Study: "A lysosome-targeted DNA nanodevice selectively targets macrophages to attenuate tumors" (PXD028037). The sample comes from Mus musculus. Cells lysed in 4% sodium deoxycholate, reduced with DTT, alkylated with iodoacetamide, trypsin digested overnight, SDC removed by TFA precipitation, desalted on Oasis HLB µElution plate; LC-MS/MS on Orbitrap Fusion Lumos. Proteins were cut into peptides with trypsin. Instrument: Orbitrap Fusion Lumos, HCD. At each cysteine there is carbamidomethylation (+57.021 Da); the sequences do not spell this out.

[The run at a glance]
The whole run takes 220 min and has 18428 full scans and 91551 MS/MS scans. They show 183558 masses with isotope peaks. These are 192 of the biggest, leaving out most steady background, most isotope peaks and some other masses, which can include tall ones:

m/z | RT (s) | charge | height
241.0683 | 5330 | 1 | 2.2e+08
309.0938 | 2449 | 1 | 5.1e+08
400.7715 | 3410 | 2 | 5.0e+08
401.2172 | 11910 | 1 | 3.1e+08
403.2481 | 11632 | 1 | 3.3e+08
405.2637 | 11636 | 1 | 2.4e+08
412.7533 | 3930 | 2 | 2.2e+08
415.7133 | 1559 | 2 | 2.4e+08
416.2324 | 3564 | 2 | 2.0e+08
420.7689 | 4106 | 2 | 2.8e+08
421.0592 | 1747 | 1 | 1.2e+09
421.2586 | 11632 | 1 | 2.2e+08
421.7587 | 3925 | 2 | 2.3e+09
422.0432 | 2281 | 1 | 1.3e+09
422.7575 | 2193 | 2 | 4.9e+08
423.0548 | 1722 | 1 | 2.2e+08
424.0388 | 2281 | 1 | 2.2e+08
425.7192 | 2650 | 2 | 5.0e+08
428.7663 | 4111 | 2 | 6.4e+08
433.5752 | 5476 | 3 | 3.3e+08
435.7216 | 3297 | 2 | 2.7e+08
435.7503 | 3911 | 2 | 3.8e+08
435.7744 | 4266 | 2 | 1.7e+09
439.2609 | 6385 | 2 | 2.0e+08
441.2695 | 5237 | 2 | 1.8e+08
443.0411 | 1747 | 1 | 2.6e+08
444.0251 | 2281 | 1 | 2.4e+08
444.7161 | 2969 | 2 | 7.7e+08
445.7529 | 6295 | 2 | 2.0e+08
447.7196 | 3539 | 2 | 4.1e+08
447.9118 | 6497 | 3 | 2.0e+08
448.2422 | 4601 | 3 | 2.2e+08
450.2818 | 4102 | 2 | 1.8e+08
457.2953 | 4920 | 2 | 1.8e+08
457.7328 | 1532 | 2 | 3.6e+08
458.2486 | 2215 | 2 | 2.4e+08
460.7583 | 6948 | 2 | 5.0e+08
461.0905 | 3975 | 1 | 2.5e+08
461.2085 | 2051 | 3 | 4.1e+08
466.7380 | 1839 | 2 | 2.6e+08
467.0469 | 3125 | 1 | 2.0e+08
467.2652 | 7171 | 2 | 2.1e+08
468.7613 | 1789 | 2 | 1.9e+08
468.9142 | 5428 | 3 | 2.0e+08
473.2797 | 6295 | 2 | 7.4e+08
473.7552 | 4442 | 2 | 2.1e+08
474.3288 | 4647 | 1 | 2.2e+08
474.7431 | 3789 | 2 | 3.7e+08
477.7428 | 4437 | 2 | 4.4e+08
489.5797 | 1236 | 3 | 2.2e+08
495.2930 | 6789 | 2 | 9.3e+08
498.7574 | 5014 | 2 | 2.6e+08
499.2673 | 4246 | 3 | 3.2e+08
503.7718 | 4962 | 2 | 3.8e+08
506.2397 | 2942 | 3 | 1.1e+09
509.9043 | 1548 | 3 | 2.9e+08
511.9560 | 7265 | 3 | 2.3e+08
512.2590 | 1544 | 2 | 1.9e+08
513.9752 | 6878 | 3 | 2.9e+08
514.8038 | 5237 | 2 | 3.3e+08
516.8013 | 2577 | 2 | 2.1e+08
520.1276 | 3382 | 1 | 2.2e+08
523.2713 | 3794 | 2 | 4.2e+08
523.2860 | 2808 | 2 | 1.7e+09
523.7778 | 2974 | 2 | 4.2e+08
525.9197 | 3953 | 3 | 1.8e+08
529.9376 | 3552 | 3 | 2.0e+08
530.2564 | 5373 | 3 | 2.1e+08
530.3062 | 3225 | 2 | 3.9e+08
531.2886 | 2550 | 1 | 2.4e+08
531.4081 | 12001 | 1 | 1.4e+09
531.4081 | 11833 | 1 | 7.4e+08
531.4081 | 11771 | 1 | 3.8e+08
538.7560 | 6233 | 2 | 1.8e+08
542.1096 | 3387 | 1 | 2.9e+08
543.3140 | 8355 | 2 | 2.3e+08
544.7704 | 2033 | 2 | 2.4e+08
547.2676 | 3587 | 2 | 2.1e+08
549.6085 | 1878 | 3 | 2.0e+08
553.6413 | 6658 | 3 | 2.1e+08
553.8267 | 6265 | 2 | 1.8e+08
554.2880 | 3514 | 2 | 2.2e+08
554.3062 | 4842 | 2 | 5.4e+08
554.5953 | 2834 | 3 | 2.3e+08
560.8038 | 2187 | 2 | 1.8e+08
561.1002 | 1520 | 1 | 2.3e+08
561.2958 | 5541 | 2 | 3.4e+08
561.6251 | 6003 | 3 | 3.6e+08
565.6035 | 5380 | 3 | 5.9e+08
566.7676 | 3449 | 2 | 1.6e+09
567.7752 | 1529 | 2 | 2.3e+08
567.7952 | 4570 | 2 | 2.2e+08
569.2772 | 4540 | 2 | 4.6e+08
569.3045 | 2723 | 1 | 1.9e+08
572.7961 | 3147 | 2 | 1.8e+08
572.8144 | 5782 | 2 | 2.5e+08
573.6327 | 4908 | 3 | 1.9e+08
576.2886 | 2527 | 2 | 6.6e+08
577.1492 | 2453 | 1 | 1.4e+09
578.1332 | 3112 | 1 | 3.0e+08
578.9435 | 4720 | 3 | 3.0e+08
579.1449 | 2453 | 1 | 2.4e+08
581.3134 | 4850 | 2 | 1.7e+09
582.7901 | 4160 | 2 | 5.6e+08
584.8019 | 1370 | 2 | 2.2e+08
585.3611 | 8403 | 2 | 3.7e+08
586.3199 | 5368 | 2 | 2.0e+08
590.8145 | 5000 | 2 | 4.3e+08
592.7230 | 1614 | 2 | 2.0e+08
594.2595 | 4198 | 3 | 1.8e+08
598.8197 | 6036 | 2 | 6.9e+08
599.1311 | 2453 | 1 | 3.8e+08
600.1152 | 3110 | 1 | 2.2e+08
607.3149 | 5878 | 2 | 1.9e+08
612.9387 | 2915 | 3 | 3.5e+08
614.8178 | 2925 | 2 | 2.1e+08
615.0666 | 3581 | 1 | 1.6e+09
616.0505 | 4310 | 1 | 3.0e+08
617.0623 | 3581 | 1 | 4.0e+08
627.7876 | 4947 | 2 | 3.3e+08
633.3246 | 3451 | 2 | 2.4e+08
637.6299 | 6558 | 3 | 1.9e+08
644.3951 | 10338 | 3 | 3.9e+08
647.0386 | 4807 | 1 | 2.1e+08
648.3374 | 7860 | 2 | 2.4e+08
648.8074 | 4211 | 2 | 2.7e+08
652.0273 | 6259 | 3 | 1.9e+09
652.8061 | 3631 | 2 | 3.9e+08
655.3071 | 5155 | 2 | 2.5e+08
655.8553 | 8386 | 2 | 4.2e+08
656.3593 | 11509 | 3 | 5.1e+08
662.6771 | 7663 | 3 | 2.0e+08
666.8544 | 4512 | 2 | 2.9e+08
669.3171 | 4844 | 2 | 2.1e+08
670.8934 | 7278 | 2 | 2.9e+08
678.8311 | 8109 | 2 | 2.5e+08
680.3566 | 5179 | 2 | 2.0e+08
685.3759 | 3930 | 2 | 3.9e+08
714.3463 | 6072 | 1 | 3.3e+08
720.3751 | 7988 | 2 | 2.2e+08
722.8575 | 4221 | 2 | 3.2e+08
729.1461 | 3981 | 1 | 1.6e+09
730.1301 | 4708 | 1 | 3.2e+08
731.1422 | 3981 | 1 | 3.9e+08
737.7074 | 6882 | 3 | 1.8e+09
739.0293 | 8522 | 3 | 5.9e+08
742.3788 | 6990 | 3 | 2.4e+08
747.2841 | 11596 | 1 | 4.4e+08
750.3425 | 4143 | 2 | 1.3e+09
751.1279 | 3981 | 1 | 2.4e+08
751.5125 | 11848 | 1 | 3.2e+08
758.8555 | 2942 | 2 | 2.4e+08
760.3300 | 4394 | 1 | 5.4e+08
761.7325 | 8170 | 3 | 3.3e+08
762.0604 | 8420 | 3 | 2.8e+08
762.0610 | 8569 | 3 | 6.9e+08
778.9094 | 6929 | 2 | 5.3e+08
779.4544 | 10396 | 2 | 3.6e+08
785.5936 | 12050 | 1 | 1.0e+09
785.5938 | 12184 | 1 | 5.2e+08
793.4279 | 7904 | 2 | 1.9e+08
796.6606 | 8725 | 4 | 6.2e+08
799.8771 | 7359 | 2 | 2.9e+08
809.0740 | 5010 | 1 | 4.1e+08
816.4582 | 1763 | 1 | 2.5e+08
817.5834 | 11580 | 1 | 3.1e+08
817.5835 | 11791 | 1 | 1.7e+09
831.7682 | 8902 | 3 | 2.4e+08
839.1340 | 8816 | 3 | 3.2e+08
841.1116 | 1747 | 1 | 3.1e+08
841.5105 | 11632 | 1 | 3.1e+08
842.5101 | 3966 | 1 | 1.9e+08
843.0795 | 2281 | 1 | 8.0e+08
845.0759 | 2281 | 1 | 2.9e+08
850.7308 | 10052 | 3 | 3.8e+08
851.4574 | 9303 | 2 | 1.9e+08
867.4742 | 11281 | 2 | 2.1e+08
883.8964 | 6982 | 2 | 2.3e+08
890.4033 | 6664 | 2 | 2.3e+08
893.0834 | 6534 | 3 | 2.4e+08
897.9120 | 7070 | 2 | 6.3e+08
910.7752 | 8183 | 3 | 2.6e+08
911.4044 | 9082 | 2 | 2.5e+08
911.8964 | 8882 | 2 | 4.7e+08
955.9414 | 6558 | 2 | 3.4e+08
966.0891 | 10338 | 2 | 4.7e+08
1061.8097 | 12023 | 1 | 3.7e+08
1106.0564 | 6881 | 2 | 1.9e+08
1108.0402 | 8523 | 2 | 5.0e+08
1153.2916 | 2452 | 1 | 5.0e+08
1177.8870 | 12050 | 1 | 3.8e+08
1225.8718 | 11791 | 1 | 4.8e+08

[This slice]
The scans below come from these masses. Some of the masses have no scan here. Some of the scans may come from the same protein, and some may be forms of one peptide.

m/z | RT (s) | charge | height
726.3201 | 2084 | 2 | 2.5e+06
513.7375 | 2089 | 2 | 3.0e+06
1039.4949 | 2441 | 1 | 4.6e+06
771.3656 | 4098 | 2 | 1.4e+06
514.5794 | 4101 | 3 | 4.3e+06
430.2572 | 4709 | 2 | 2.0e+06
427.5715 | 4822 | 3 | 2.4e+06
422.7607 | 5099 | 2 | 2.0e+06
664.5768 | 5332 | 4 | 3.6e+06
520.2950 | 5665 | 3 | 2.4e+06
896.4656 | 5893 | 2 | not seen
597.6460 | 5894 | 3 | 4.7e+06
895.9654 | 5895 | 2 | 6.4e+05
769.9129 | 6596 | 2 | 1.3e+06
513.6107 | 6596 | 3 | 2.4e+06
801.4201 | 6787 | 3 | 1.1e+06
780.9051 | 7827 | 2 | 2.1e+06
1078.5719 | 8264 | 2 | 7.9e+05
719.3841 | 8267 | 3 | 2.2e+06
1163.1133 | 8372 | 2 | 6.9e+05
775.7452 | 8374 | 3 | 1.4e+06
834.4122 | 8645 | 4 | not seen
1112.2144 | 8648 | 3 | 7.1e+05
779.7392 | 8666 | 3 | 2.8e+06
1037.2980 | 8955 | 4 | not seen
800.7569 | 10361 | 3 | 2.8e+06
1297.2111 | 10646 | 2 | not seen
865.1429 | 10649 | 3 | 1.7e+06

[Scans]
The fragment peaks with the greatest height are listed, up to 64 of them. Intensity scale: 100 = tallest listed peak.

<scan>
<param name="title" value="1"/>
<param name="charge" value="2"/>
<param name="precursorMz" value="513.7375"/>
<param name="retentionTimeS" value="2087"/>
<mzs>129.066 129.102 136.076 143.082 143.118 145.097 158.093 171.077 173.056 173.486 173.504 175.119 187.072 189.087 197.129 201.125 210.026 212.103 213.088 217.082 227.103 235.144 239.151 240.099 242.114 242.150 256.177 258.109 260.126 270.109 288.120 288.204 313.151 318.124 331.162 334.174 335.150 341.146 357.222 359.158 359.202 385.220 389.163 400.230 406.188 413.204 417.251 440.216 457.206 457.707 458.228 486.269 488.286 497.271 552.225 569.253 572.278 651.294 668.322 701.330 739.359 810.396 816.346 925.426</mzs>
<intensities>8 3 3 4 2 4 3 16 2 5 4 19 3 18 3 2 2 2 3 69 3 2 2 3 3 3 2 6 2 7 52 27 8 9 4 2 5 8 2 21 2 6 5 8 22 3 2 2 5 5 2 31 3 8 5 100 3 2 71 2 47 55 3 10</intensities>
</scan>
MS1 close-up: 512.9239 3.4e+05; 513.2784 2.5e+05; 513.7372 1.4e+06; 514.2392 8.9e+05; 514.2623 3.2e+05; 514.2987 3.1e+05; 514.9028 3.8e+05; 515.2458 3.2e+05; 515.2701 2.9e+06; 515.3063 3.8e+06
Explained peaks:
175.119	y1+ +R
335.150	y2+ +C
406.188	y3+ +A
569.253	y4+ +Y
668.322	y5+ +V
739.359	y6+ +A
810.396	y7+ +A
925.426	y8+ +D
217.082	b2+ +TD
288.120	b3+ +A
359.158	b4+ +A
458.228	b5+ +V
158.093	y1-NH3+
318.124	y2-NH3+
389.163	y3-NH3+
552.225	y4-NH3+
651.294	y5-NH3+
270.109	b3-H2O+
341.146	b4-H2O+
440.216	b5-H2O+
189.087	a2+
260.126	a3+
331.162	a4+
143.082	internal-AA
187.072	internal-DA
242.150	internal-AAV
258.109	internal-DAA
136.076	immonium Y
Sequence: TDAAVYACR [confident]

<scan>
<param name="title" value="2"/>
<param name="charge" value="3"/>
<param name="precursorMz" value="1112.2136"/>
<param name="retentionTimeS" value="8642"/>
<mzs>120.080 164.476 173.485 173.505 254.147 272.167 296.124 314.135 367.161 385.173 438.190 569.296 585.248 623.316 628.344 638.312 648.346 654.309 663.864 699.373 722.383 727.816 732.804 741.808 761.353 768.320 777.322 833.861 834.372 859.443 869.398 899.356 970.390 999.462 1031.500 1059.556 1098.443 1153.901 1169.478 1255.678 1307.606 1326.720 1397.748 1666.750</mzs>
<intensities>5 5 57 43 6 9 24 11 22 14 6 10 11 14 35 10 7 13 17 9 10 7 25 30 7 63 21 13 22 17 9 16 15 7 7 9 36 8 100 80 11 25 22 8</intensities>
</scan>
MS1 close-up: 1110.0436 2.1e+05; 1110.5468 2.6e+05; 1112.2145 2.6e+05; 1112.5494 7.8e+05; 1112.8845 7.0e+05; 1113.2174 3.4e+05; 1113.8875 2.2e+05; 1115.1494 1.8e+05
Explained peaks:
272.167	y2+ +PR
623.316	y5+ +SYT
722.383	y6+ +V
859.443	y7+ +H
1059.556	y9+ +SL
1255.678	y11+ +PV
628.344	y11++
1326.720	y12+ +A
663.864	y12++
1397.748	y13+ +A
699.373	y13++
899.356	b8+
970.390	b9+ +A
1098.443	b10+ +Q
1169.478	b11+ +A
585.248	b11++
741.808	b14++ +PDT
777.322	b15++ +A
1666.750	b16+ +I
833.861	b16++
869.398	b17++ +A
732.804	b14-H2O++
768.320	b15-H2O++
296.124	internal-PDT-H2O
314.135	internal-PDT
385.173	internal-APDT
569.296	internal-PDTAIA
Sequence: [Gln->pyro-Glu]-QAGAYHCQAQAPDTAIASLAAPVSLHVSYTPR [confident]

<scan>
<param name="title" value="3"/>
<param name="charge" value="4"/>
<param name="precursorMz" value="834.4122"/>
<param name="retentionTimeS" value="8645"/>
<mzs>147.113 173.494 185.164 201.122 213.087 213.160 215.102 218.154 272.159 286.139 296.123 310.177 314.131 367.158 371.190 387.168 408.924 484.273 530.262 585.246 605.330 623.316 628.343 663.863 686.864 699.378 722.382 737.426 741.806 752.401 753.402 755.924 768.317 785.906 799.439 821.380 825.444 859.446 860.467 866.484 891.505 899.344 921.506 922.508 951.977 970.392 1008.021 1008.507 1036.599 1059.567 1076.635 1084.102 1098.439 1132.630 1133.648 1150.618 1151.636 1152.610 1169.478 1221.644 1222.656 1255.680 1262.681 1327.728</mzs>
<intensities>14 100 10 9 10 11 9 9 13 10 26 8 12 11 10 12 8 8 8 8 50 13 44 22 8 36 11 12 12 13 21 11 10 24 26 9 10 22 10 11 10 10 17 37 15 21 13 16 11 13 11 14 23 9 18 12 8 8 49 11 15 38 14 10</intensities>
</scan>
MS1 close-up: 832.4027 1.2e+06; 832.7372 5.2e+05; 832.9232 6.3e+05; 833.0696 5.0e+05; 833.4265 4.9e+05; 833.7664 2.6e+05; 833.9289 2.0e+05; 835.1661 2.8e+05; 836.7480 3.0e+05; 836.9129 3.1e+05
The same neutral mass as scan 2, at another charge and at about the same time. Shared peaks include scan 2's y5+, y6+, y7+, y9+, y11+, y11++, y12++ and y13++.
Explained peaks:
623.316	y5+
722.382	y6+ +V
859.446	y7+ +H
1059.567	y9+ +SL
1255.680	y11+ +PV
628.343	y11++
663.863	y12++ +A
699.378	y13++ +A
755.924	y14++ +L
799.439	y15++ +S
891.505	y17++ +IA
899.344	b8+
970.392	b9+ +A
1098.439	b10+ +Q
1169.478	b11+ +A
585.246	b11++
741.806	b14++ +PDT
768.317	b15-H2O++
272.159	internal-IAS
Sequence: [Gln->pyro-Glu]-QAGAYHCQAQAPDTAIASLAAPVSLHVSYTPR [probable]

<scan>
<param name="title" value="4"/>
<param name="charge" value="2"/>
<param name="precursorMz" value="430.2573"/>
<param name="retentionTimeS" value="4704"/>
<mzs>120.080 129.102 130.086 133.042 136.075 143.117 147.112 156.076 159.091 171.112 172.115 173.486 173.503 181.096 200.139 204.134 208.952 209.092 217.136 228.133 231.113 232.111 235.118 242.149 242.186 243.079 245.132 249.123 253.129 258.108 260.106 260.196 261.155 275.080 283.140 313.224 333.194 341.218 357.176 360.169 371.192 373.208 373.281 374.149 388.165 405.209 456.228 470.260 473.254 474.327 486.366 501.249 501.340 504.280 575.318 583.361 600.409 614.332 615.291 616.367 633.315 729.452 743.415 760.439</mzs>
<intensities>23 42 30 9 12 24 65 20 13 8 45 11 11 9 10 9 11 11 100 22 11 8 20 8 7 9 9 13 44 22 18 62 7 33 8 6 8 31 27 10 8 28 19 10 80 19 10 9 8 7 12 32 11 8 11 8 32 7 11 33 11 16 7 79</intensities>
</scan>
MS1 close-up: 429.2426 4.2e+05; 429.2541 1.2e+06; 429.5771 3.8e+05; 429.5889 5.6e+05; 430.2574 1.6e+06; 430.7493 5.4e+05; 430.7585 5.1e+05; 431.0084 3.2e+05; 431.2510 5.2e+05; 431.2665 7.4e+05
Explained peaks:
147.112	y1+ +K
260.196	y2+ +L
373.281	y3+ +L
486.366	y4+ +L
600.409	y5+ +N
760.439	y6+ +C
260.106	b2+ +VC
374.149	b3+ +N
129.102	y1-H2O+
130.086	y1-NH3+
242.186	y2-H2O+
743.415	y6-NH3+
232.111	a2+
341.218	internal-NLL
388.165	internal-CNL
501.249	internal-CNLL
133.042	immonium C(cam)
Sequence: VCNLLLK [confident]

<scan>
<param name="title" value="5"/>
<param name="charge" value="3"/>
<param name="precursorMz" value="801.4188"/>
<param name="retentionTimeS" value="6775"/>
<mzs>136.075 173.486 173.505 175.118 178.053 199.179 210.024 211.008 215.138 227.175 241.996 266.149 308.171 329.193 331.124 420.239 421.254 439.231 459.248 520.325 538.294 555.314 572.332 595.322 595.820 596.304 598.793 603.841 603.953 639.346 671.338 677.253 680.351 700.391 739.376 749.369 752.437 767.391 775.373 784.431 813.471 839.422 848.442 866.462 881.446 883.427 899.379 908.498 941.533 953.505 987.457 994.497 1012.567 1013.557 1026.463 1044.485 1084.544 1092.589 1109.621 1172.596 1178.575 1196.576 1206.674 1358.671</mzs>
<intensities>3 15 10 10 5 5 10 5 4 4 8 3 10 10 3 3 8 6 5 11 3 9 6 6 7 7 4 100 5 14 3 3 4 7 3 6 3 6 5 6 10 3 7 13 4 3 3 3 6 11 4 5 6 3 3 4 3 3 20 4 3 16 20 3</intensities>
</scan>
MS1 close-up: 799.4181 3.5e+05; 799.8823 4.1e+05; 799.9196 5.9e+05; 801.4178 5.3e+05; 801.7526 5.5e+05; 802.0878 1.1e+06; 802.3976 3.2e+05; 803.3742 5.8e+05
Explained peaks:
175.118	y1+ +R
459.248	y3+ +FH
572.332	y4+ +L
700.391	y5+ +Q
813.471	y6+ +L
941.533	y7+ +Q
1012.567	y8+ +A
1109.621	y9+ +P
555.314	y9++
1206.674	y10+ +P
603.841	y10++
308.171	b3+ +LGH
421.254	b4+ +L
520.325	b5+ +V
680.351	b6+ +C
767.391	b7+ +S
866.462	b8+ +V
1196.576	b11+ +QSD
598.793	b11++
1092.589	y9-NH3+
595.322	y10-NH3++
749.369	b7-H2O+
848.442	b8-H2O+
1178.575	b11-H2O+
266.149	internal-PPA
331.124	internal-QSD
595.820	y10-NH3++ iso1
Sequence: LGHLVCSVQSDPPAQLQLFHR [confident]
Apparently also in the isolation window: LIEAEDNMNCQMSNITVTYR (3+), giving b2+ 227.175, y3+ 439.231, y5+ 639.346, y8+ 953.505, y9+ 1084.544

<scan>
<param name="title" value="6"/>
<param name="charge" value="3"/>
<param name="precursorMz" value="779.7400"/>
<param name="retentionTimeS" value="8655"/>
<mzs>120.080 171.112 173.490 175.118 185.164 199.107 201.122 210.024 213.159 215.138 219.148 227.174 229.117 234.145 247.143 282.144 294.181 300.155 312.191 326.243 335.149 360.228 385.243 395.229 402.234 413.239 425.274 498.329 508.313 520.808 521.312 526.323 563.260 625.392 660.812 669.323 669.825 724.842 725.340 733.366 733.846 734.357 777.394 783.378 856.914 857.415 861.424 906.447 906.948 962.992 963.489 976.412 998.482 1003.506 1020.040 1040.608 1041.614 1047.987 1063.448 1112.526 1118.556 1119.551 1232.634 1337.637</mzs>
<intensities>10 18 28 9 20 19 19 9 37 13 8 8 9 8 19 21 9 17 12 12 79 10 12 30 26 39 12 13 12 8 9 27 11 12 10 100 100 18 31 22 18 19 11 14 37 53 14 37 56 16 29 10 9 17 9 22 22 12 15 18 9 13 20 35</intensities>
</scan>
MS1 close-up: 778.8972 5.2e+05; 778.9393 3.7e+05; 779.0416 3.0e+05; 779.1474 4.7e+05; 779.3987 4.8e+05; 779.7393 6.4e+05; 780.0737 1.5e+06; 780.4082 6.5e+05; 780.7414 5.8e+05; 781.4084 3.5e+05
Explained peaks:
175.118	y1+ +R
335.149	y2+ +C
563.260	y4+ +LD
733.366	y6+ +GI
861.424	y7+ +Q
998.482	y8+ +H
1112.526	y10+ +GG
1337.637	y12+ +PQ
669.323	y12++
733.846	y13++ +E
783.378	y14++ +V
856.914	y15++ +F
906.447	y16++ +V
962.992	y17++ +I
199.107	b2+ +TP
300.155	b3+ +T
413.239	b4+ +L
526.323	b5+ +I
625.392	b6+ +V
660.812	y12-NH3++
724.842	y13-H2O++
282.144	b3-H2O+
395.229	b4-H2O+
508.313	b5-H2O+
171.112	a2+
385.243	a4+
498.329	a5+
185.164	internal-IV-CO
201.122	internal-VE-CO
213.159	internal-IV
215.138	internal-TL
219.148	internal-VF-CO
227.174	internal-LI
229.117	internal-VE
247.143	internal-VF
294.181	internal-PTL-H2O
312.191	internal-PTL
326.243	internal-LIV
360.228	internal-IVF
425.274	internal-PTLI
120.080	immonium F
669.825	y12++ iso1
725.340	y13-H2O++ iso1
857.415	y15++ iso1
906.948	y16++ iso1
963.489	y17++ iso1
Sequence: TPTLIVFVEPQGGHQGILDCR [confident]

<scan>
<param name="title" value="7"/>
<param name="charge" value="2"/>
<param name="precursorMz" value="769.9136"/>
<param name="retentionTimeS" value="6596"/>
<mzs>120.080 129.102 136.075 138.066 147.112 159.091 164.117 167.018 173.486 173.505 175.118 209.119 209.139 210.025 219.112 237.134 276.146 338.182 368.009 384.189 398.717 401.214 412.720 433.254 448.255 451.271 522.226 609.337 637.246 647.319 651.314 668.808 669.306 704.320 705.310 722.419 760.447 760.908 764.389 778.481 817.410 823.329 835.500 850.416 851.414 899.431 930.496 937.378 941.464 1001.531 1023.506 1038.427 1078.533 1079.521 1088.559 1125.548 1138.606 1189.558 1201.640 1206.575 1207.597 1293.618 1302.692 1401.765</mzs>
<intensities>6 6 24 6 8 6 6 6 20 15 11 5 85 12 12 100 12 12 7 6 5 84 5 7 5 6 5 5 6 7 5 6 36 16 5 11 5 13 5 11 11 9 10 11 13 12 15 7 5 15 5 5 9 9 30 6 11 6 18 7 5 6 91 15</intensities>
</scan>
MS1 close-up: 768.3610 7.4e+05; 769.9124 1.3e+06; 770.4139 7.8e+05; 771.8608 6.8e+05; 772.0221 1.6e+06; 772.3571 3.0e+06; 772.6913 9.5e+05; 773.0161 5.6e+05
Explained peaks:
175.118	y1+ +R
401.214	y3+ +PE
704.320	y6+ +STD
817.410	y7+ +L
930.496	y8+ +L
1001.531	y9+ +A
1088.559	y10+ +S
1201.640	y11+ +L
1302.692	y12+ +T
1401.765	y13+ +V
237.134	b2+ +HV
338.182	b3+ +T
451.271	b4+ +L
609.337	b6+ +SA
722.419	b7+ +L
835.500	b8+ +L
1138.606	b11+ +STD
384.189	y3-NH3+
433.254	b4-H2O+
209.139	a2+
760.908	precursor-H2O++
Sequence: HVTLSALLSTDPER [confident]

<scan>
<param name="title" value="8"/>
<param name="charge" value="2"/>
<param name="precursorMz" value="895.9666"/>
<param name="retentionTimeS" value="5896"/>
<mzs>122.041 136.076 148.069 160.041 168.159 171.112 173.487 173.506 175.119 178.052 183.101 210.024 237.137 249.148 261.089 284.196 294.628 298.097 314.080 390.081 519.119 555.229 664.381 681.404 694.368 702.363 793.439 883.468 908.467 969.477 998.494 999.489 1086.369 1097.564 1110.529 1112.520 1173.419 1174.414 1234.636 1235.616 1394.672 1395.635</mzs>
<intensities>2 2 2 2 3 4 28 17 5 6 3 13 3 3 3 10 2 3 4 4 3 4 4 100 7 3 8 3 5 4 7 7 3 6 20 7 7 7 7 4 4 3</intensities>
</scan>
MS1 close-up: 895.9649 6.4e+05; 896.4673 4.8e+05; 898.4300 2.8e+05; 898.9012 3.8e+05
Explained peaks:
175.119	y1+ +R
681.404	y6+
883.468	y8+ +SD
998.494	y9+ +D
1097.564	y10+ +V
1234.636	y11+ +H
1394.672	y12+ +C
171.112	b2+ +GI
284.196	b3+ +L
694.368	b6+ +LCH
793.439	b7+ +V
908.467	b8+ +D
1110.529	b10+ +SD
664.381	y6-NH3+
237.137	internal-HV
298.097	internal-CH
999.489	y9+ iso1
Sequence: GILLCHVDSDPPAQLR [confident]

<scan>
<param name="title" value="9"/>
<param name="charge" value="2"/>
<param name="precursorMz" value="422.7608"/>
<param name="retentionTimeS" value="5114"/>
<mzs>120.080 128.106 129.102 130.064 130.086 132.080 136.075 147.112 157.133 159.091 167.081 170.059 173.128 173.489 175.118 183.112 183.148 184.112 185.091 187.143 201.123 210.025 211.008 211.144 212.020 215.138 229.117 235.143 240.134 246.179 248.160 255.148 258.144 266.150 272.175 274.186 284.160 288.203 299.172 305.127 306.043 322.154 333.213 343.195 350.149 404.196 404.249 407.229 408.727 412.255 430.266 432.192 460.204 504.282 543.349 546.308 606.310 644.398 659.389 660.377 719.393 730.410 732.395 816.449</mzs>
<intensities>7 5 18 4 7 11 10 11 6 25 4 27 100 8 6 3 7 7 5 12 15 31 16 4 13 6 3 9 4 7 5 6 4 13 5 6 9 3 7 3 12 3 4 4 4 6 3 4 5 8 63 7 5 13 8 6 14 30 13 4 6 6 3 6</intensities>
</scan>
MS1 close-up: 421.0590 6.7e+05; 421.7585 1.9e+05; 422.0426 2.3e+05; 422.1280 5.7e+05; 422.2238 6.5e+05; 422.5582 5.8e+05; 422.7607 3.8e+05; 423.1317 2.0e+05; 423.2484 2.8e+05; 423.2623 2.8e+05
Explained peaks:
147.112	y1+ +K
246.179	y2+ +V
333.213	y3+ +S
430.266	y4+ +P
543.349	y5+ +L
272.175	y5++
644.398	y6+ +T
201.123	b2+ +SI
129.102	y1-H2O+
130.086	y1-NH3+
412.255	y4-H2O+
183.112	b2-H2O+
284.160	b3-H2O+
173.128	a2+
Sequence: SITLPSVK [confident]

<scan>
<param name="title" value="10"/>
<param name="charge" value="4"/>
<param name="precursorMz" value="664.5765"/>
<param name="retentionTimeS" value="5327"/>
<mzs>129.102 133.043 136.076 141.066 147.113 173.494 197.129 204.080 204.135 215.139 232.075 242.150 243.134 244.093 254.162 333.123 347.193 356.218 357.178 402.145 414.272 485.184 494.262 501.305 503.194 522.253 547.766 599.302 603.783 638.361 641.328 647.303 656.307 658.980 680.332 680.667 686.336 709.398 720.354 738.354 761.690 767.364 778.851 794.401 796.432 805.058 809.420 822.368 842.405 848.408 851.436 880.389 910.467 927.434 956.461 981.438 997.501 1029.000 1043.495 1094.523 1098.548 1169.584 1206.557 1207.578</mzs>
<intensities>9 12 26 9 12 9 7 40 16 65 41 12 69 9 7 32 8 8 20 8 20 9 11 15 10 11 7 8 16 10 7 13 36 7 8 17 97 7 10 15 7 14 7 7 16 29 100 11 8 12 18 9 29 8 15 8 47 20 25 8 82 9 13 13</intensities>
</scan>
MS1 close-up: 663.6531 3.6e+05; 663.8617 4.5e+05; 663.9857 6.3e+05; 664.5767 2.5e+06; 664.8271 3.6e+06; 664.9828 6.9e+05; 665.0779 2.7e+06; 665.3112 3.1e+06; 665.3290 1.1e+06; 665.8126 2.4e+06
Explained peaks:
147.113	y1+ +K
204.135	y2+ +G
414.272	y4+ +PL
501.305	y5+ +S
638.361	y6+ +H
709.398	y7+ +A
796.432	y8+ +S
956.461	y9+ +C
1043.495	y10+ +S
522.253	y10++
1206.557	y11+ +Y
603.783	y11++
1029.000	y19++
686.336	y19+++
767.364	y21+++ +QD
805.058	y22+++ +L
243.134	b2+ +LE
356.218	b3+ +L
599.302	b5+ +QD
129.102	y1-H2O+
242.150	y5-H2O++
215.139	a2+
244.093	internal-QD
254.162	internal-PR
357.178	internal-LQD
133.043	immonium C(cam)
136.076	immonium Y
Sequence: LELQDPRPSNEGLYSCSAHSPLGK [confident]
Apparently also in the isolation window: CATSTPAFFAEK (2+), giving b2+ 232.075, b3+ 333.123, y3+ 347.193, y4+ 494.262, y5+ 641.328, y7+ 809.420, y8+ 910.467, y9+ 997.501, y10+ 1098.548, y11+ 1169.584

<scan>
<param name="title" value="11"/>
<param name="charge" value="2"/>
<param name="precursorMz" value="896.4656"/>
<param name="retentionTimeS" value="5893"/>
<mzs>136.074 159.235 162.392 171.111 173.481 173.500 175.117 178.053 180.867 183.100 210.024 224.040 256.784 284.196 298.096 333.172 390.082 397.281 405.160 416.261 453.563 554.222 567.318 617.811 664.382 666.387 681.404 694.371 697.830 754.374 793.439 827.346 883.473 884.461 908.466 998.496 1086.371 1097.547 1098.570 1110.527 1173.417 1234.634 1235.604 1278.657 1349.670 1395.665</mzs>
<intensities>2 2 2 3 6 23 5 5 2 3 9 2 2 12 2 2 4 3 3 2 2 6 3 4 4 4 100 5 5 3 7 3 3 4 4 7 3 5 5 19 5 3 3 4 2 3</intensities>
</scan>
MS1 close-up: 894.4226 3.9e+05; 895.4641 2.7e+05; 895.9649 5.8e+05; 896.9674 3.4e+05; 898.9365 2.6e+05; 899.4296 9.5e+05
Explained peaks:
175.117	y1+ +R
416.261	y3+ +QL
681.404	y6+ +PPA
883.473	y8+ +SD
998.496	y9+ +D
1097.547	y10+ +V
1234.634	y11+ +H
617.811	y11++
697.830	y12++ +C
754.374	y13++ +L
171.111	b2+ +GI
284.196	b3+ +L
397.281	b4+ +L
694.371	b6+ +CH
793.439	b7+ +V
908.466	b8+ +D
1110.527	b10+ +SD
567.318	y5-NH3+
664.382	y6-NH3+
298.096	internal-CH
Sequence: GILLCHVDSDPPAQLR as its M+1 isotope [confident]

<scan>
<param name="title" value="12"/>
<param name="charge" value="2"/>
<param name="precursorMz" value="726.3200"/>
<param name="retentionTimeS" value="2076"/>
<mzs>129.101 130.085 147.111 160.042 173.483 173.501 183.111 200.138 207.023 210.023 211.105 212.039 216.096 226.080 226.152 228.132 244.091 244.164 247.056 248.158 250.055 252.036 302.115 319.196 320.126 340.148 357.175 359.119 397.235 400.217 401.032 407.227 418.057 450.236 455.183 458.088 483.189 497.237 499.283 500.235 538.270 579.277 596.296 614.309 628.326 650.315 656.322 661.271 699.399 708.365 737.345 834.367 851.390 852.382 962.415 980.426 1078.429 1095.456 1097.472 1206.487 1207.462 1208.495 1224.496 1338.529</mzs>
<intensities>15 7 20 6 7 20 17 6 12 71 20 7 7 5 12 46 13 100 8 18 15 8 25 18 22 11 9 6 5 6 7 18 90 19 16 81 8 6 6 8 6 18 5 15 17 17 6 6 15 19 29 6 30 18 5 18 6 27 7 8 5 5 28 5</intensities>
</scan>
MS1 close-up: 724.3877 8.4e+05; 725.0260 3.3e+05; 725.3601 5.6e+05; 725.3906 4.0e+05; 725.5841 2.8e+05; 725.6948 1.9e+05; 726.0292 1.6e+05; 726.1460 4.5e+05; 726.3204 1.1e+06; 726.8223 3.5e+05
Explained peaks:
147.111	y1+ +K
248.158	y2+ +T
319.196	y3+ +A
450.236	y4+ +M
579.277	y5+ +E
650.315	y6+ +A
737.345	y7+ +S
851.390	y8+ +N
980.426	y9+ +E
1095.456	y10+ +D
1224.496	y11+ +E
1338.529	y12+ +N
228.132	b2+ +LN
357.175	b3+ +E
129.101	y1-H2O+
130.085	y1-NH3+
834.367	y8-NH3+
962.415	y9-H2O+
1078.429	y10-NH3+
1206.487	y11-H2O+
1207.462	y11-NH3+
211.105	b2-NH3+
340.148	b3-NH3+
200.138	a2+
359.119	internal-NED
Sequence: LNEDENSAEMATK [confident]

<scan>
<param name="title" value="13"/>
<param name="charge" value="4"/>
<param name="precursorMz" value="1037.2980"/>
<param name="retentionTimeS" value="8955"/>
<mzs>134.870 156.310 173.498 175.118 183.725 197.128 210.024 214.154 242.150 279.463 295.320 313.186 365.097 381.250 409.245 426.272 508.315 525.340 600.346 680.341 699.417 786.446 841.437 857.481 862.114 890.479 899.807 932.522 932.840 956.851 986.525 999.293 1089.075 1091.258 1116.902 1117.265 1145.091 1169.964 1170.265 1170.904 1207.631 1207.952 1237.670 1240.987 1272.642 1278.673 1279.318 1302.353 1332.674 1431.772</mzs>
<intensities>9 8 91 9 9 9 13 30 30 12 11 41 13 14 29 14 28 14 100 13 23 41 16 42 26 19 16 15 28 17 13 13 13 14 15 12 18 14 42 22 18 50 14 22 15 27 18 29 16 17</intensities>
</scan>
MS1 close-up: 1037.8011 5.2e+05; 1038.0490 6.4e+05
Explained peaks:
175.118	y1+ +R
600.346	y5+
699.417	y6+ +V
786.446	y7+ +S
857.481	y8+ +A
986.525	y9+ +E
1332.674	y13+
1207.631	y34+++
242.150	b2+ +QL
313.186	b3+ +A
426.272	b4+ +L
525.340	b5+ +V
409.245	b4-NH3+
508.315	b5-NH3+
214.154	a2+
Sequence: QLALVLCTVDSRPPAQLTLSHGDQLVASSTEASVPNTLR as its M+1 isotope [probable]

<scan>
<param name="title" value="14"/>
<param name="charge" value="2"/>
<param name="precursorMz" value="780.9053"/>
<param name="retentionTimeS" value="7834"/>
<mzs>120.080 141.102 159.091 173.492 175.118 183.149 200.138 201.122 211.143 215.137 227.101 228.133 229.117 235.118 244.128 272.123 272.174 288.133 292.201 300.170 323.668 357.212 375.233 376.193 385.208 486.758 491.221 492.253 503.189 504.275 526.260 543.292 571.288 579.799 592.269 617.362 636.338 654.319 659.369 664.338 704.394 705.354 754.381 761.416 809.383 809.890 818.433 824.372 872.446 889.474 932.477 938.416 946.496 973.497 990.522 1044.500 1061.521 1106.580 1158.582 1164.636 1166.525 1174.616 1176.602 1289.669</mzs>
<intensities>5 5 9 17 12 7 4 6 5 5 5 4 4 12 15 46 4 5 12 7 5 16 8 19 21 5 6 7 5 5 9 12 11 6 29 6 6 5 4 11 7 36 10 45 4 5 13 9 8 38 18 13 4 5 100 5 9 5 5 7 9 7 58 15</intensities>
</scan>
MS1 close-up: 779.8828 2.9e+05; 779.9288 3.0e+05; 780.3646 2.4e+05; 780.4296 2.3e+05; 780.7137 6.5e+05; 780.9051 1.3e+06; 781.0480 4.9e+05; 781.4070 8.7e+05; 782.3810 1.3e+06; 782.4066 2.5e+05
Explained peaks:
175.118	y1+ +R
375.233	y3+ +TV
504.275	y4+ +E
617.362	y5+ +L
704.394	y6+ +S
761.416	y7+ +G
889.474	y8+ +Q
990.522	y9+ +T
1176.602	y10+ +W
272.123	b3+ +N[Deamidated]GV
385.208	b4+ +L
571.288	b5+ +W
872.446	y8-NH3+
973.497	y9-NH3+
486.758	y9-H2O++
1158.582	y10-H2O+
579.799	y10-H2O++
636.338	y11-H2O++
654.319	b6-H2O+
244.128	a3+
357.212	a4+
543.292	a5+
201.122	internal-SL
272.174	internal-LW-CO
288.133	internal-WT
300.170	internal-LW
159.091	immonium W
Sequence: N[Deamidated]GVLWTQGSLETVR [confident]

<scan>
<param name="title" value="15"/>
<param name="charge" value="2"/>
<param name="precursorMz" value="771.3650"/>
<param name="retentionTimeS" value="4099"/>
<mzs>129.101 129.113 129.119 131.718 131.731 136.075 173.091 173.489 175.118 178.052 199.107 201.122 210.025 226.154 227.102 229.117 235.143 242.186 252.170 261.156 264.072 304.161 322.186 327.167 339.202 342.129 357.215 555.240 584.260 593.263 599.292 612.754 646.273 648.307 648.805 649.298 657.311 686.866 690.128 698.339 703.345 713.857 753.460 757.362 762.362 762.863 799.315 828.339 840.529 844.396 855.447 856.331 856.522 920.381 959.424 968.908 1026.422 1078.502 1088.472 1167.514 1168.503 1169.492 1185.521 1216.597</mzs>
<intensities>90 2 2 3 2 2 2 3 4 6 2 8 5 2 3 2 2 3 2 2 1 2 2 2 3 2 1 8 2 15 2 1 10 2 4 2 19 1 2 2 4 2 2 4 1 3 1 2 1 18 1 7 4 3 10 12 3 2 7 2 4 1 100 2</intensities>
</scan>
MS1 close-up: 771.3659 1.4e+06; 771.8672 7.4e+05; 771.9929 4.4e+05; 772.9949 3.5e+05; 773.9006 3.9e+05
Explained peaks:
175.118	y1+ +R
322.186	y2+ +F
599.292	y4+ +YN
757.362	y6+ +GT
844.396	y7+ +S
959.424	y8+ +D
1088.472	y9+ +E
1185.521	y10+ +P
593.263	y10++
657.311	y11++ +K
713.857	y12++ +L
229.117	b2+ +DL
357.215	b3+ +K
698.339	b6+ +PED
1167.514	y10-H2O+
1168.503	y10-NH3+
584.260	y10-H2O++
648.307	y11-H2O++
648.805	y11-NH3++
339.202	b3-H2O+
201.122	a2+
762.362	precursor-H2O++
762.863	precursor-NH3++
199.107	internal-PE-CO
226.154	internal-KP
227.102	internal-PE
242.186	internal-LK
342.129	internal-PED
129.113	immonium R
136.075	immonium Y
Sequence: DLKPEDSGTYNFR [confident]

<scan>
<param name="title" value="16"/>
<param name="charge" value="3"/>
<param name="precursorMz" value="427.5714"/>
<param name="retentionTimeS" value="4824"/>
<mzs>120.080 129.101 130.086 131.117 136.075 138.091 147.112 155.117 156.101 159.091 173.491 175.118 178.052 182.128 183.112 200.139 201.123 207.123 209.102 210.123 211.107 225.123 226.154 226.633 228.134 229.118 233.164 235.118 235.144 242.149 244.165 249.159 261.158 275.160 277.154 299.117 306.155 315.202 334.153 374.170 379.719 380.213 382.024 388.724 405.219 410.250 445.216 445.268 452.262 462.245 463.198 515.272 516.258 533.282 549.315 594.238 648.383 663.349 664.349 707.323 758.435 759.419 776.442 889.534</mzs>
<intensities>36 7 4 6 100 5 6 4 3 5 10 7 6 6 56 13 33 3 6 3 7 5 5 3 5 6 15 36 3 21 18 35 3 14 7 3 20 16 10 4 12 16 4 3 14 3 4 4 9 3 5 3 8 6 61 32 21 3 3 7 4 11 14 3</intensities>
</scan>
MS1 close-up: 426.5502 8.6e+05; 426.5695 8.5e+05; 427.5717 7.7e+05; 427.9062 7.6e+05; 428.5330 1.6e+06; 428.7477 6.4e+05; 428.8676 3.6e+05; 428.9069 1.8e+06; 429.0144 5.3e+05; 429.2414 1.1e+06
Explained peaks:
147.112	y1+ +K
244.165	y2+ +P
315.202	y3+ +A
452.262	y4+ +H
226.633	y4++
549.315	y5+ +P
275.160	y5++
648.383	y6+ +V
776.442	y7+ +Q
388.724	y7++
889.534	y8+ +L
445.268	y8++
229.118	b2+ +EV
129.101	y1-H2O+
130.086	y1-NH3+
226.154	y2-H2O+
759.419	y7-NH3+
380.213	y7-NH3++
211.107	b2-H2O+
374.170	b3-H2O+
201.123	a2+
200.139	internal-QV-CO
207.123	internal-PH-CO
209.102	internal-HA
228.134	internal-QV
235.118	internal-PH
242.149	internal-LQ
249.159	internal-YL-CO
277.154	internal-YL
306.155	internal-PHA
462.245	internal-QVPH
136.075	immonium Y
Sequence: EVYLQVPHAPK [confident]

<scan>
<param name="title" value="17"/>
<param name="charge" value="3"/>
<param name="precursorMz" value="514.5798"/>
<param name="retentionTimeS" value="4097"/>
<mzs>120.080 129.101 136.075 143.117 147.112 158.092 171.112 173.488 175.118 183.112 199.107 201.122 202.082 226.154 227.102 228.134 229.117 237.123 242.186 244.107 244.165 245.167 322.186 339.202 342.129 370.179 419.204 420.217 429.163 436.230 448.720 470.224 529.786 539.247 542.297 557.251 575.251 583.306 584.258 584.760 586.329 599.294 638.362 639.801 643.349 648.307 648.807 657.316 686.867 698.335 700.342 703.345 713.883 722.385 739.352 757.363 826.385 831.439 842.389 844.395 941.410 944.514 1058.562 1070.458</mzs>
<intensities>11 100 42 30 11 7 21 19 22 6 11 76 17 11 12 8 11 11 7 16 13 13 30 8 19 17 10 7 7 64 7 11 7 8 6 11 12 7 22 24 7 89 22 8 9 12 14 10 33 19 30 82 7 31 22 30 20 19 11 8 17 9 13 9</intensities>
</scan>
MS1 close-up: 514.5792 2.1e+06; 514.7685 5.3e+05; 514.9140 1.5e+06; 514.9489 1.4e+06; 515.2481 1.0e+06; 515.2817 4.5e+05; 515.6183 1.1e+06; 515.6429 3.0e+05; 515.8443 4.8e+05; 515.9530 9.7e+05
Same neutral mass as scan 15, at another charge and at about the same time. Shared peaks include that scan's b2+, b6+, y1+, y2+, y4+, y6+, y7+ and y11++.
Explained peaks:
175.118	y1+ +R
322.186	y2+ +F
436.230	y3+ +N
599.294	y4+ +Y
700.342	y5+ +T
757.363	y6+ +G
844.395	y7+ +S
657.316	y11++
229.117	b2+ +DL
583.306	b5+ +KPE
698.335	b6+ +D
842.389	b8+ +SG
158.092	y1-NH3+
419.204	y3-NH3+
739.352	y6-H2O+
370.179	y6-H2O++
826.385	y7-H2O+
941.410	y8-H2O+
1070.458	y9-H2O+
584.258	y10-H2O++
648.307	y11-H2O++
339.202	b3-H2O+
201.122	a2+
199.107	internal-PE-CO
226.154	internal-KP
227.102	internal-PE
242.186	internal-LK
342.129	internal-PED
429.163	internal-PEDS
470.224	internal-KPED
120.080	immonium F
136.075	immonium Y
584.760	y10-H2O++ iso1
648.807	y11-H2O++ iso1
Sequence: DLKPEDSGTYNFR [confident]

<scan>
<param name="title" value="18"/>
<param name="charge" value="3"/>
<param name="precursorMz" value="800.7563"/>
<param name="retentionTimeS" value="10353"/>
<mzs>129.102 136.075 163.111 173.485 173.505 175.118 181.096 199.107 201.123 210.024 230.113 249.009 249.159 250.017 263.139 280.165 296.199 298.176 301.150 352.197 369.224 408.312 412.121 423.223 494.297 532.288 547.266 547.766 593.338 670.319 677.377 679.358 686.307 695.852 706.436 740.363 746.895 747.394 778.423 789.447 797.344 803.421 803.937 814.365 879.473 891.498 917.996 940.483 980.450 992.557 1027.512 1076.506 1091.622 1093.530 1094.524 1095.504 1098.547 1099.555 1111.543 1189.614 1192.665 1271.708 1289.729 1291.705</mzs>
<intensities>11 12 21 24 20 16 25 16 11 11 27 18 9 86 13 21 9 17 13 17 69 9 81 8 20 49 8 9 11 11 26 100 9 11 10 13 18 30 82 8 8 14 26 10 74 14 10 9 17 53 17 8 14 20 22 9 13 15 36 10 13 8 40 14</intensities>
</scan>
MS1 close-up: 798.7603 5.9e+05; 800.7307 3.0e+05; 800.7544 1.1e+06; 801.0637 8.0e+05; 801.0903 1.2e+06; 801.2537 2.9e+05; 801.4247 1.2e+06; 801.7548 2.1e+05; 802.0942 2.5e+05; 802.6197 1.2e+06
Explained peaks:
175.118	y1+ +R
369.224	y3+ +PP
532.288	y4+ +Y
679.358	y5+ +F
778.423	y6+ +V
879.473	y7+ +T
992.557	y8+ +L
1091.622	y9+ +V
1192.665	y10+ +T
1289.729	y11+ +P
230.113	b2+ +TQ
301.150	b3+ +A
670.319	b7+
814.365	b9+ +SG
1111.543	b12+ +PSL
352.197	y3-NH3+
1271.708	y11-H2O+
797.344	b9-NH3+
980.450	b11-H2O+
1093.530	b12-H2O+
1094.524	b12-NH3+
181.096	internal-PT-H2O
199.107	internal-PT
201.123	internal-SL
280.165	internal-PSL-H2O
298.176	internal-PSL
136.075	immonium Y
Sequence: TQAGPNTSGPSLPTVLTVFYPPR [confident]

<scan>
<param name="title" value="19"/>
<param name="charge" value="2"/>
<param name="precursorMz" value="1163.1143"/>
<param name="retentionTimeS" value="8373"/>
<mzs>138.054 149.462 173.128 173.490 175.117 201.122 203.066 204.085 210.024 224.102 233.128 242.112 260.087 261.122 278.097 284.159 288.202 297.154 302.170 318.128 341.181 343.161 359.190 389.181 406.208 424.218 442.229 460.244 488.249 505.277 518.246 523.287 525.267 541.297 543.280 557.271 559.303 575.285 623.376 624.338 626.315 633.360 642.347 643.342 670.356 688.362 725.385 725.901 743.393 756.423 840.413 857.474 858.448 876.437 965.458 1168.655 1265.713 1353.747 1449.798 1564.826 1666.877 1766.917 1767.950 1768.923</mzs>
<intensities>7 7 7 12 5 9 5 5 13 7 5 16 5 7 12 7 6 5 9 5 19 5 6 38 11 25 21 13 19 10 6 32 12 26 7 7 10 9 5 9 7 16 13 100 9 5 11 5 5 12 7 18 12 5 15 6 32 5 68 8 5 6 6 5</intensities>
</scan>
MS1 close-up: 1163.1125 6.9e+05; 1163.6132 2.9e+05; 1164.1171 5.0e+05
Explained peaks:
175.117	y1+ +R
288.202	y2+ +L
643.342	y5+ +PEE
756.423	y6+ +I
857.474	y7+ +T
1168.655	y10+ +PTI
1265.713	y11+ +P
633.360	y11++
1449.798	y13+ +PS
1564.826	y14+ +D
1766.917	y16+ +TT
359.190	b4+
460.244	b5+ +T
559.303	b6+ +V
876.437	b9+ +TTD
626.315	y5-NH3+
242.112	b3-H2O+
341.181	b4-H2O+
442.229	b5-H2O+
541.297	b6-H2O+
642.347	b7-H2O+
743.393	b8-H2O+
173.128	internal-TV-CO
201.122	internal-TV
284.159	internal-TTV-H2O
302.170	internal-TTV
318.128	internal-TTD
623.376	internal-PPTITI
Sequence: GTTVTVTTDPSPPTITIPEELR [confident]

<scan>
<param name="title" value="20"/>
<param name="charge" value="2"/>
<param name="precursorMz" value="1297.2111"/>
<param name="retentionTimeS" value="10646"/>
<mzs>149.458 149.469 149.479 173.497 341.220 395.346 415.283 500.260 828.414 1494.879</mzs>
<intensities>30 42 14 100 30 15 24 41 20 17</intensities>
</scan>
Explained peaks:
341.220	y3+ +PPK
1494.879	y14+
828.414	b8+
Sequence: LLTEDGAQLSAPVVLSVLYAPDPPK [possible]

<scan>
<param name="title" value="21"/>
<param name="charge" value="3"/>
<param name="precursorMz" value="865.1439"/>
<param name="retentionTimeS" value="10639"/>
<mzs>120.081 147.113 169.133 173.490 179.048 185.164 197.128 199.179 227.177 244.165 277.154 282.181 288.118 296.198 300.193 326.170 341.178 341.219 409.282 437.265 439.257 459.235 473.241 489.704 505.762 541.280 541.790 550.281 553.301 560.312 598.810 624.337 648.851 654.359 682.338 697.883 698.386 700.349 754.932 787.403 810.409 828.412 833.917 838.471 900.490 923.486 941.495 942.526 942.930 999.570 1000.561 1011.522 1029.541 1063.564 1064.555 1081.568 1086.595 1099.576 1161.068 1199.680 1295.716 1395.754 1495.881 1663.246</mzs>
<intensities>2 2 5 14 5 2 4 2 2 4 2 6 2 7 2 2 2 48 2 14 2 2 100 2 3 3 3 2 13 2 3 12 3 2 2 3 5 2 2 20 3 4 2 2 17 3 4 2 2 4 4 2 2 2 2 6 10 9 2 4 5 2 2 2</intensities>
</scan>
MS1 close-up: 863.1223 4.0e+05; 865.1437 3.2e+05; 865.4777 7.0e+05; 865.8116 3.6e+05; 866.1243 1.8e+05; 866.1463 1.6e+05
Explained peaks:
147.113	y1+ +K
244.165	y2+ +P
341.219	y3+ +P
553.301	y5+ +PD
277.154	y5++
624.337	y6+ +A
787.403	y7+ +Y
900.490	y8+ +L
999.570	y9+ +V
1086.595	y10+ +S
1199.680	y11+ +L
227.177	b2+ +LL
700.349	b7+
828.412	b8+ +Q
941.495	b9+ +L
1099.576	b11+ +SA
1295.716	b13+ +PV
439.257	b4-H2O+
682.338	b7-H2O+
810.409	b8-H2O+
923.486	b9-H2O+
1011.522	b10-NH3+
1081.568	b11-H2O+
199.179	a2+
169.133	internal-PV-CO
197.128	internal-PV
282.181	internal-VLS-H2O
296.198	internal-PVV
300.193	internal-VLS
409.282	internal-PVVL
Sequence: LLTEDGAQLSAPVVLSVLYAPDPPK [confident]

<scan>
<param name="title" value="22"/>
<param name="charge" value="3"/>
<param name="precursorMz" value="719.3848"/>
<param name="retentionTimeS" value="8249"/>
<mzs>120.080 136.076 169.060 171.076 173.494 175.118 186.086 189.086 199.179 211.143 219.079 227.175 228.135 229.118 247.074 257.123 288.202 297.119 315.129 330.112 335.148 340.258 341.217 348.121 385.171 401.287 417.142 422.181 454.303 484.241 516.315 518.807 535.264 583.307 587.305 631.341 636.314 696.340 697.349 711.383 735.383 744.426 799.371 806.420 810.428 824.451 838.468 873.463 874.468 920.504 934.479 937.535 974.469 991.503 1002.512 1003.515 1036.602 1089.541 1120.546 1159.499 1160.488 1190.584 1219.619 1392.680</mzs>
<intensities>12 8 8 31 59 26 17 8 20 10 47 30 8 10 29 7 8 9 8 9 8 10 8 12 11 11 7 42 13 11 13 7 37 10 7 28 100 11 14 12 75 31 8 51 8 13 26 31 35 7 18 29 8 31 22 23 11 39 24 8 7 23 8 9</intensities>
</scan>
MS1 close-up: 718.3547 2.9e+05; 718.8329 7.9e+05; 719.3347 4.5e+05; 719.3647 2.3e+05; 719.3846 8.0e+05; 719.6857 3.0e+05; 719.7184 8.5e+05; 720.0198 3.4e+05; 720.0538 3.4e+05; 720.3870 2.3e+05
Explained peaks:
175.118	y1+ +R
335.148	y2+ +C
422.181	y3+ +S
535.264	y4+ +L
636.314	y5+ +T
735.383	y6+ +V
806.420	y7+ +A
934.479	y8+ +Q
991.503	y9+ +G
1120.546	y10+ +E
1219.619	y11+ +V
227.175	b2+ +LL
340.258	b3+ +I
454.303	b4+ +N
838.468	b8+
937.535	b9+ +V
1036.602	b10+ +V
974.469	y9-NH3+
920.504	b9-NH3+
199.179	a2+
186.086	internal-GQ
228.135	internal-IN
229.118	internal-EV
257.123	internal-GQA
297.119	internal-EGQ-H2O
315.129	internal-EGQ
341.217	internal-LIN
385.171	internal-PSAE
484.241	internal-PSAEV
583.307	internal-PSAEVV
Sequence: LLINPSAEVVEGQAVTLSCR [confident]

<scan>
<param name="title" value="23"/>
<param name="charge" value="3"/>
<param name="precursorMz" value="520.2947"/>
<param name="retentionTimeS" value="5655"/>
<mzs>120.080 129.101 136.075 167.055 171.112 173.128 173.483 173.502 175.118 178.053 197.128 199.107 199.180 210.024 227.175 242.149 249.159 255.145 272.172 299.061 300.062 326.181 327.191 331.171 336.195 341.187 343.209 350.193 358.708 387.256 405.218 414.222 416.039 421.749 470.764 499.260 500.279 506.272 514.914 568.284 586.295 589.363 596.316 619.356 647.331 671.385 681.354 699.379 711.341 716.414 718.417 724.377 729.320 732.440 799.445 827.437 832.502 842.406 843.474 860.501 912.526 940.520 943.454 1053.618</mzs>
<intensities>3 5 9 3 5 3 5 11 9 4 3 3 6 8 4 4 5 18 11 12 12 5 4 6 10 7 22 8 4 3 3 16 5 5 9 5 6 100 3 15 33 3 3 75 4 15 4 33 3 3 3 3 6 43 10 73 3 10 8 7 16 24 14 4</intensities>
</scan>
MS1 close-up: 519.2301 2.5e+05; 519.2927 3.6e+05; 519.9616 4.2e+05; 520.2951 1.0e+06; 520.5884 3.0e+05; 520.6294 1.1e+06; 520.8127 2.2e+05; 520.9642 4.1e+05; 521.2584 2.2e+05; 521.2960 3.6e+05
Explained peaks:
175.118	y1+ +R
272.172	y2+ +P
343.209	y3+ +A
506.272	y4+ +Y
619.356	y5+ +L
732.440	y6+ +I
860.501	y7+ +Q
331.171	b3+ +SSR
499.260	b5+ +PA
586.295	b6+ +S
699.379	b7+ +L
350.193	b7++
827.437	b8+ +Q
414.222	b8++
940.520	b9+ +I
470.764	b9++
255.145	y2-NH3+
326.181	y3-NH3+
843.474	y7-NH3+
568.284	b6-H2O+
341.187	b7-H2O++
405.218	b8-H2O++
671.385	a7+
799.445	a8+
912.526	a9+
199.180	internal-IL-CO
227.175	internal-IL
242.149	internal-LQ
136.075	immonium Y
Sequence: SSRPASLQILYAPR [confident]

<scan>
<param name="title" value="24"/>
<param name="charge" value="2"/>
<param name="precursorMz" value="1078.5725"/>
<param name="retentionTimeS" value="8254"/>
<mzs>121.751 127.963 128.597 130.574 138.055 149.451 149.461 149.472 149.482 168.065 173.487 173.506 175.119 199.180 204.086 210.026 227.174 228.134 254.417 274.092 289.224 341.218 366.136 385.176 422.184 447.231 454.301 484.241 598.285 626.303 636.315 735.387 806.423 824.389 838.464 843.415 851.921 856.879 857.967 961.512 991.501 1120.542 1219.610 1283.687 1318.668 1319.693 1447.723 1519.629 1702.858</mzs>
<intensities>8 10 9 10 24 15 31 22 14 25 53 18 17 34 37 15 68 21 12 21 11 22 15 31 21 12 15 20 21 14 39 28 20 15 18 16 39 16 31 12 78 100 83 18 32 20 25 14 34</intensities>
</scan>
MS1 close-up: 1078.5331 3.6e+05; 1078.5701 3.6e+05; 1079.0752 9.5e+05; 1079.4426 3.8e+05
The same neutral mass as scan 22, in a different charge state and at about the same time. Shared peaks include that scan's y1+, y3+, y5+, y6+, y7+, y9+, y10+ and y11+.
Explained peaks:
175.119	y1+ +R
422.184	y3+ +SC
636.315	y5+ +TL
735.387	y6+ +V
806.423	y7+ +A
991.501	y9+ +GQ
1120.542	y10+ +E
1219.610	y11+ +V
1318.668	y12+ +V
1447.723	y13+ +E
1702.858	y16+ +PSA
851.921	y16++
227.174	b2+ +LL
454.301	b4+ +IN
838.464	b8+
843.415	y16-NH3++
199.180	a2+
228.134	internal-IN
341.218	internal-LIN
484.241	internal-PSAEV
Sequence: LLINPSAEVVEGQAVTLSCR [confident]

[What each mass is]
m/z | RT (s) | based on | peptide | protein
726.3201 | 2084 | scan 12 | LNEDENSAEMATK | Siglec1
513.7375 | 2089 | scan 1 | TDAAVYACR | Siglec1
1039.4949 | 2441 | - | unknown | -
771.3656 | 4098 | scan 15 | DLKPEDSGTYNFR | Siglec1
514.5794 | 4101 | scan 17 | DLKPEDSGTYNFR | Siglec1
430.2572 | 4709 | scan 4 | VCNLLLK | Siglec1
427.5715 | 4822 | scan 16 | EVYLQVPHAPK | Siglec1
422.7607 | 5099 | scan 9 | SITLPSVK | Siglec1
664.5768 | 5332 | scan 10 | LELQDPRPSNEGLYSCSAHSPLGK | Siglec1
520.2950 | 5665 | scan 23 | SSRPASLQILYAPR | Siglec1
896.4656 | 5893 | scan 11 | GILLCHVDSDPPAQLR as its M+1 isotope | Siglec1
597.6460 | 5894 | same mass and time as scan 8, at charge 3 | GILLCHVDSDPPAQLR | Siglec1
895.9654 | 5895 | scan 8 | GILLCHVDSDPPAQLR | Siglec1
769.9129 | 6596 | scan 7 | HVTLSALLSTDPER | Siglec1
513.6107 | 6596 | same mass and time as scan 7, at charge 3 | HVTLSALLSTDPER | Siglec1
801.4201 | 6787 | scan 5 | LGHLVCSVQSDPPAQLQLFHR | Siglec1
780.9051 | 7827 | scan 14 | N[Deamidated]GVLWTQGSLETVR | Siglec1
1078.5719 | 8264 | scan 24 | LLINPSAEVVEGQAVTLSCR | Siglec1
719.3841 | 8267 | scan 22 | LLINPSAEVVEGQAVTLSCR | Siglec1
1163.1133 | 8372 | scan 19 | GTTVTVTTDPSPPTITIPEELR | Siglec1
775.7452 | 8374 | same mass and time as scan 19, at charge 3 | GTTVTVTTDPSPPTITIPEELR | Siglec1
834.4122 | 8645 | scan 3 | [Gln->pyro-Glu]-QAGAYHCQAQAPDTAIASLAAPVSLHVSYTPR | Siglec1
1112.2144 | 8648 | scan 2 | [Gln->pyro-Glu]-QAGAYHCQAQAPDTAIASLAAPVSLHVSYTPR | Siglec1
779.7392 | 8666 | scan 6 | TPTLIVFVEPQGGHQGILDCR | Siglec1
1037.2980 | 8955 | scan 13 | QLALVLCTVDSRPPAQLTLSHGDQLVASSTEASVPNTLR as its M+1 isotope | Siglec1
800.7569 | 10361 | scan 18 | TQAGPNTSGPSLPTVLTVFYPPR | Siglec1
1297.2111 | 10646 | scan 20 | LLTEDGAQLSAPVVLSVLYAPDPPK (uncertain) | Siglec1, if the peptide is right
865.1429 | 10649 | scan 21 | LLTEDGAQLSAPVVLSVLYAPDPPK | Siglec1

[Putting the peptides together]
- Scans 1, 2, 3, 4, 5, 6, 7, 8, 9, 10, 11, 12, 13, 14, 15, 16, 17, 18, 19, 21, 22, 23 and 24: 19 peptides of Sialoadhesin (Siglec1, Q62230). These scans cover residues 97-116, 130-151, 230-240, 514-533, 578-600, 621-636, 743-756, 763-796, 950-1016, 1129-1136, 1183-1245, 1330-1343, 1533-1553 and 1671-1683 of its 1695 residues. Scan 20 may belong here too.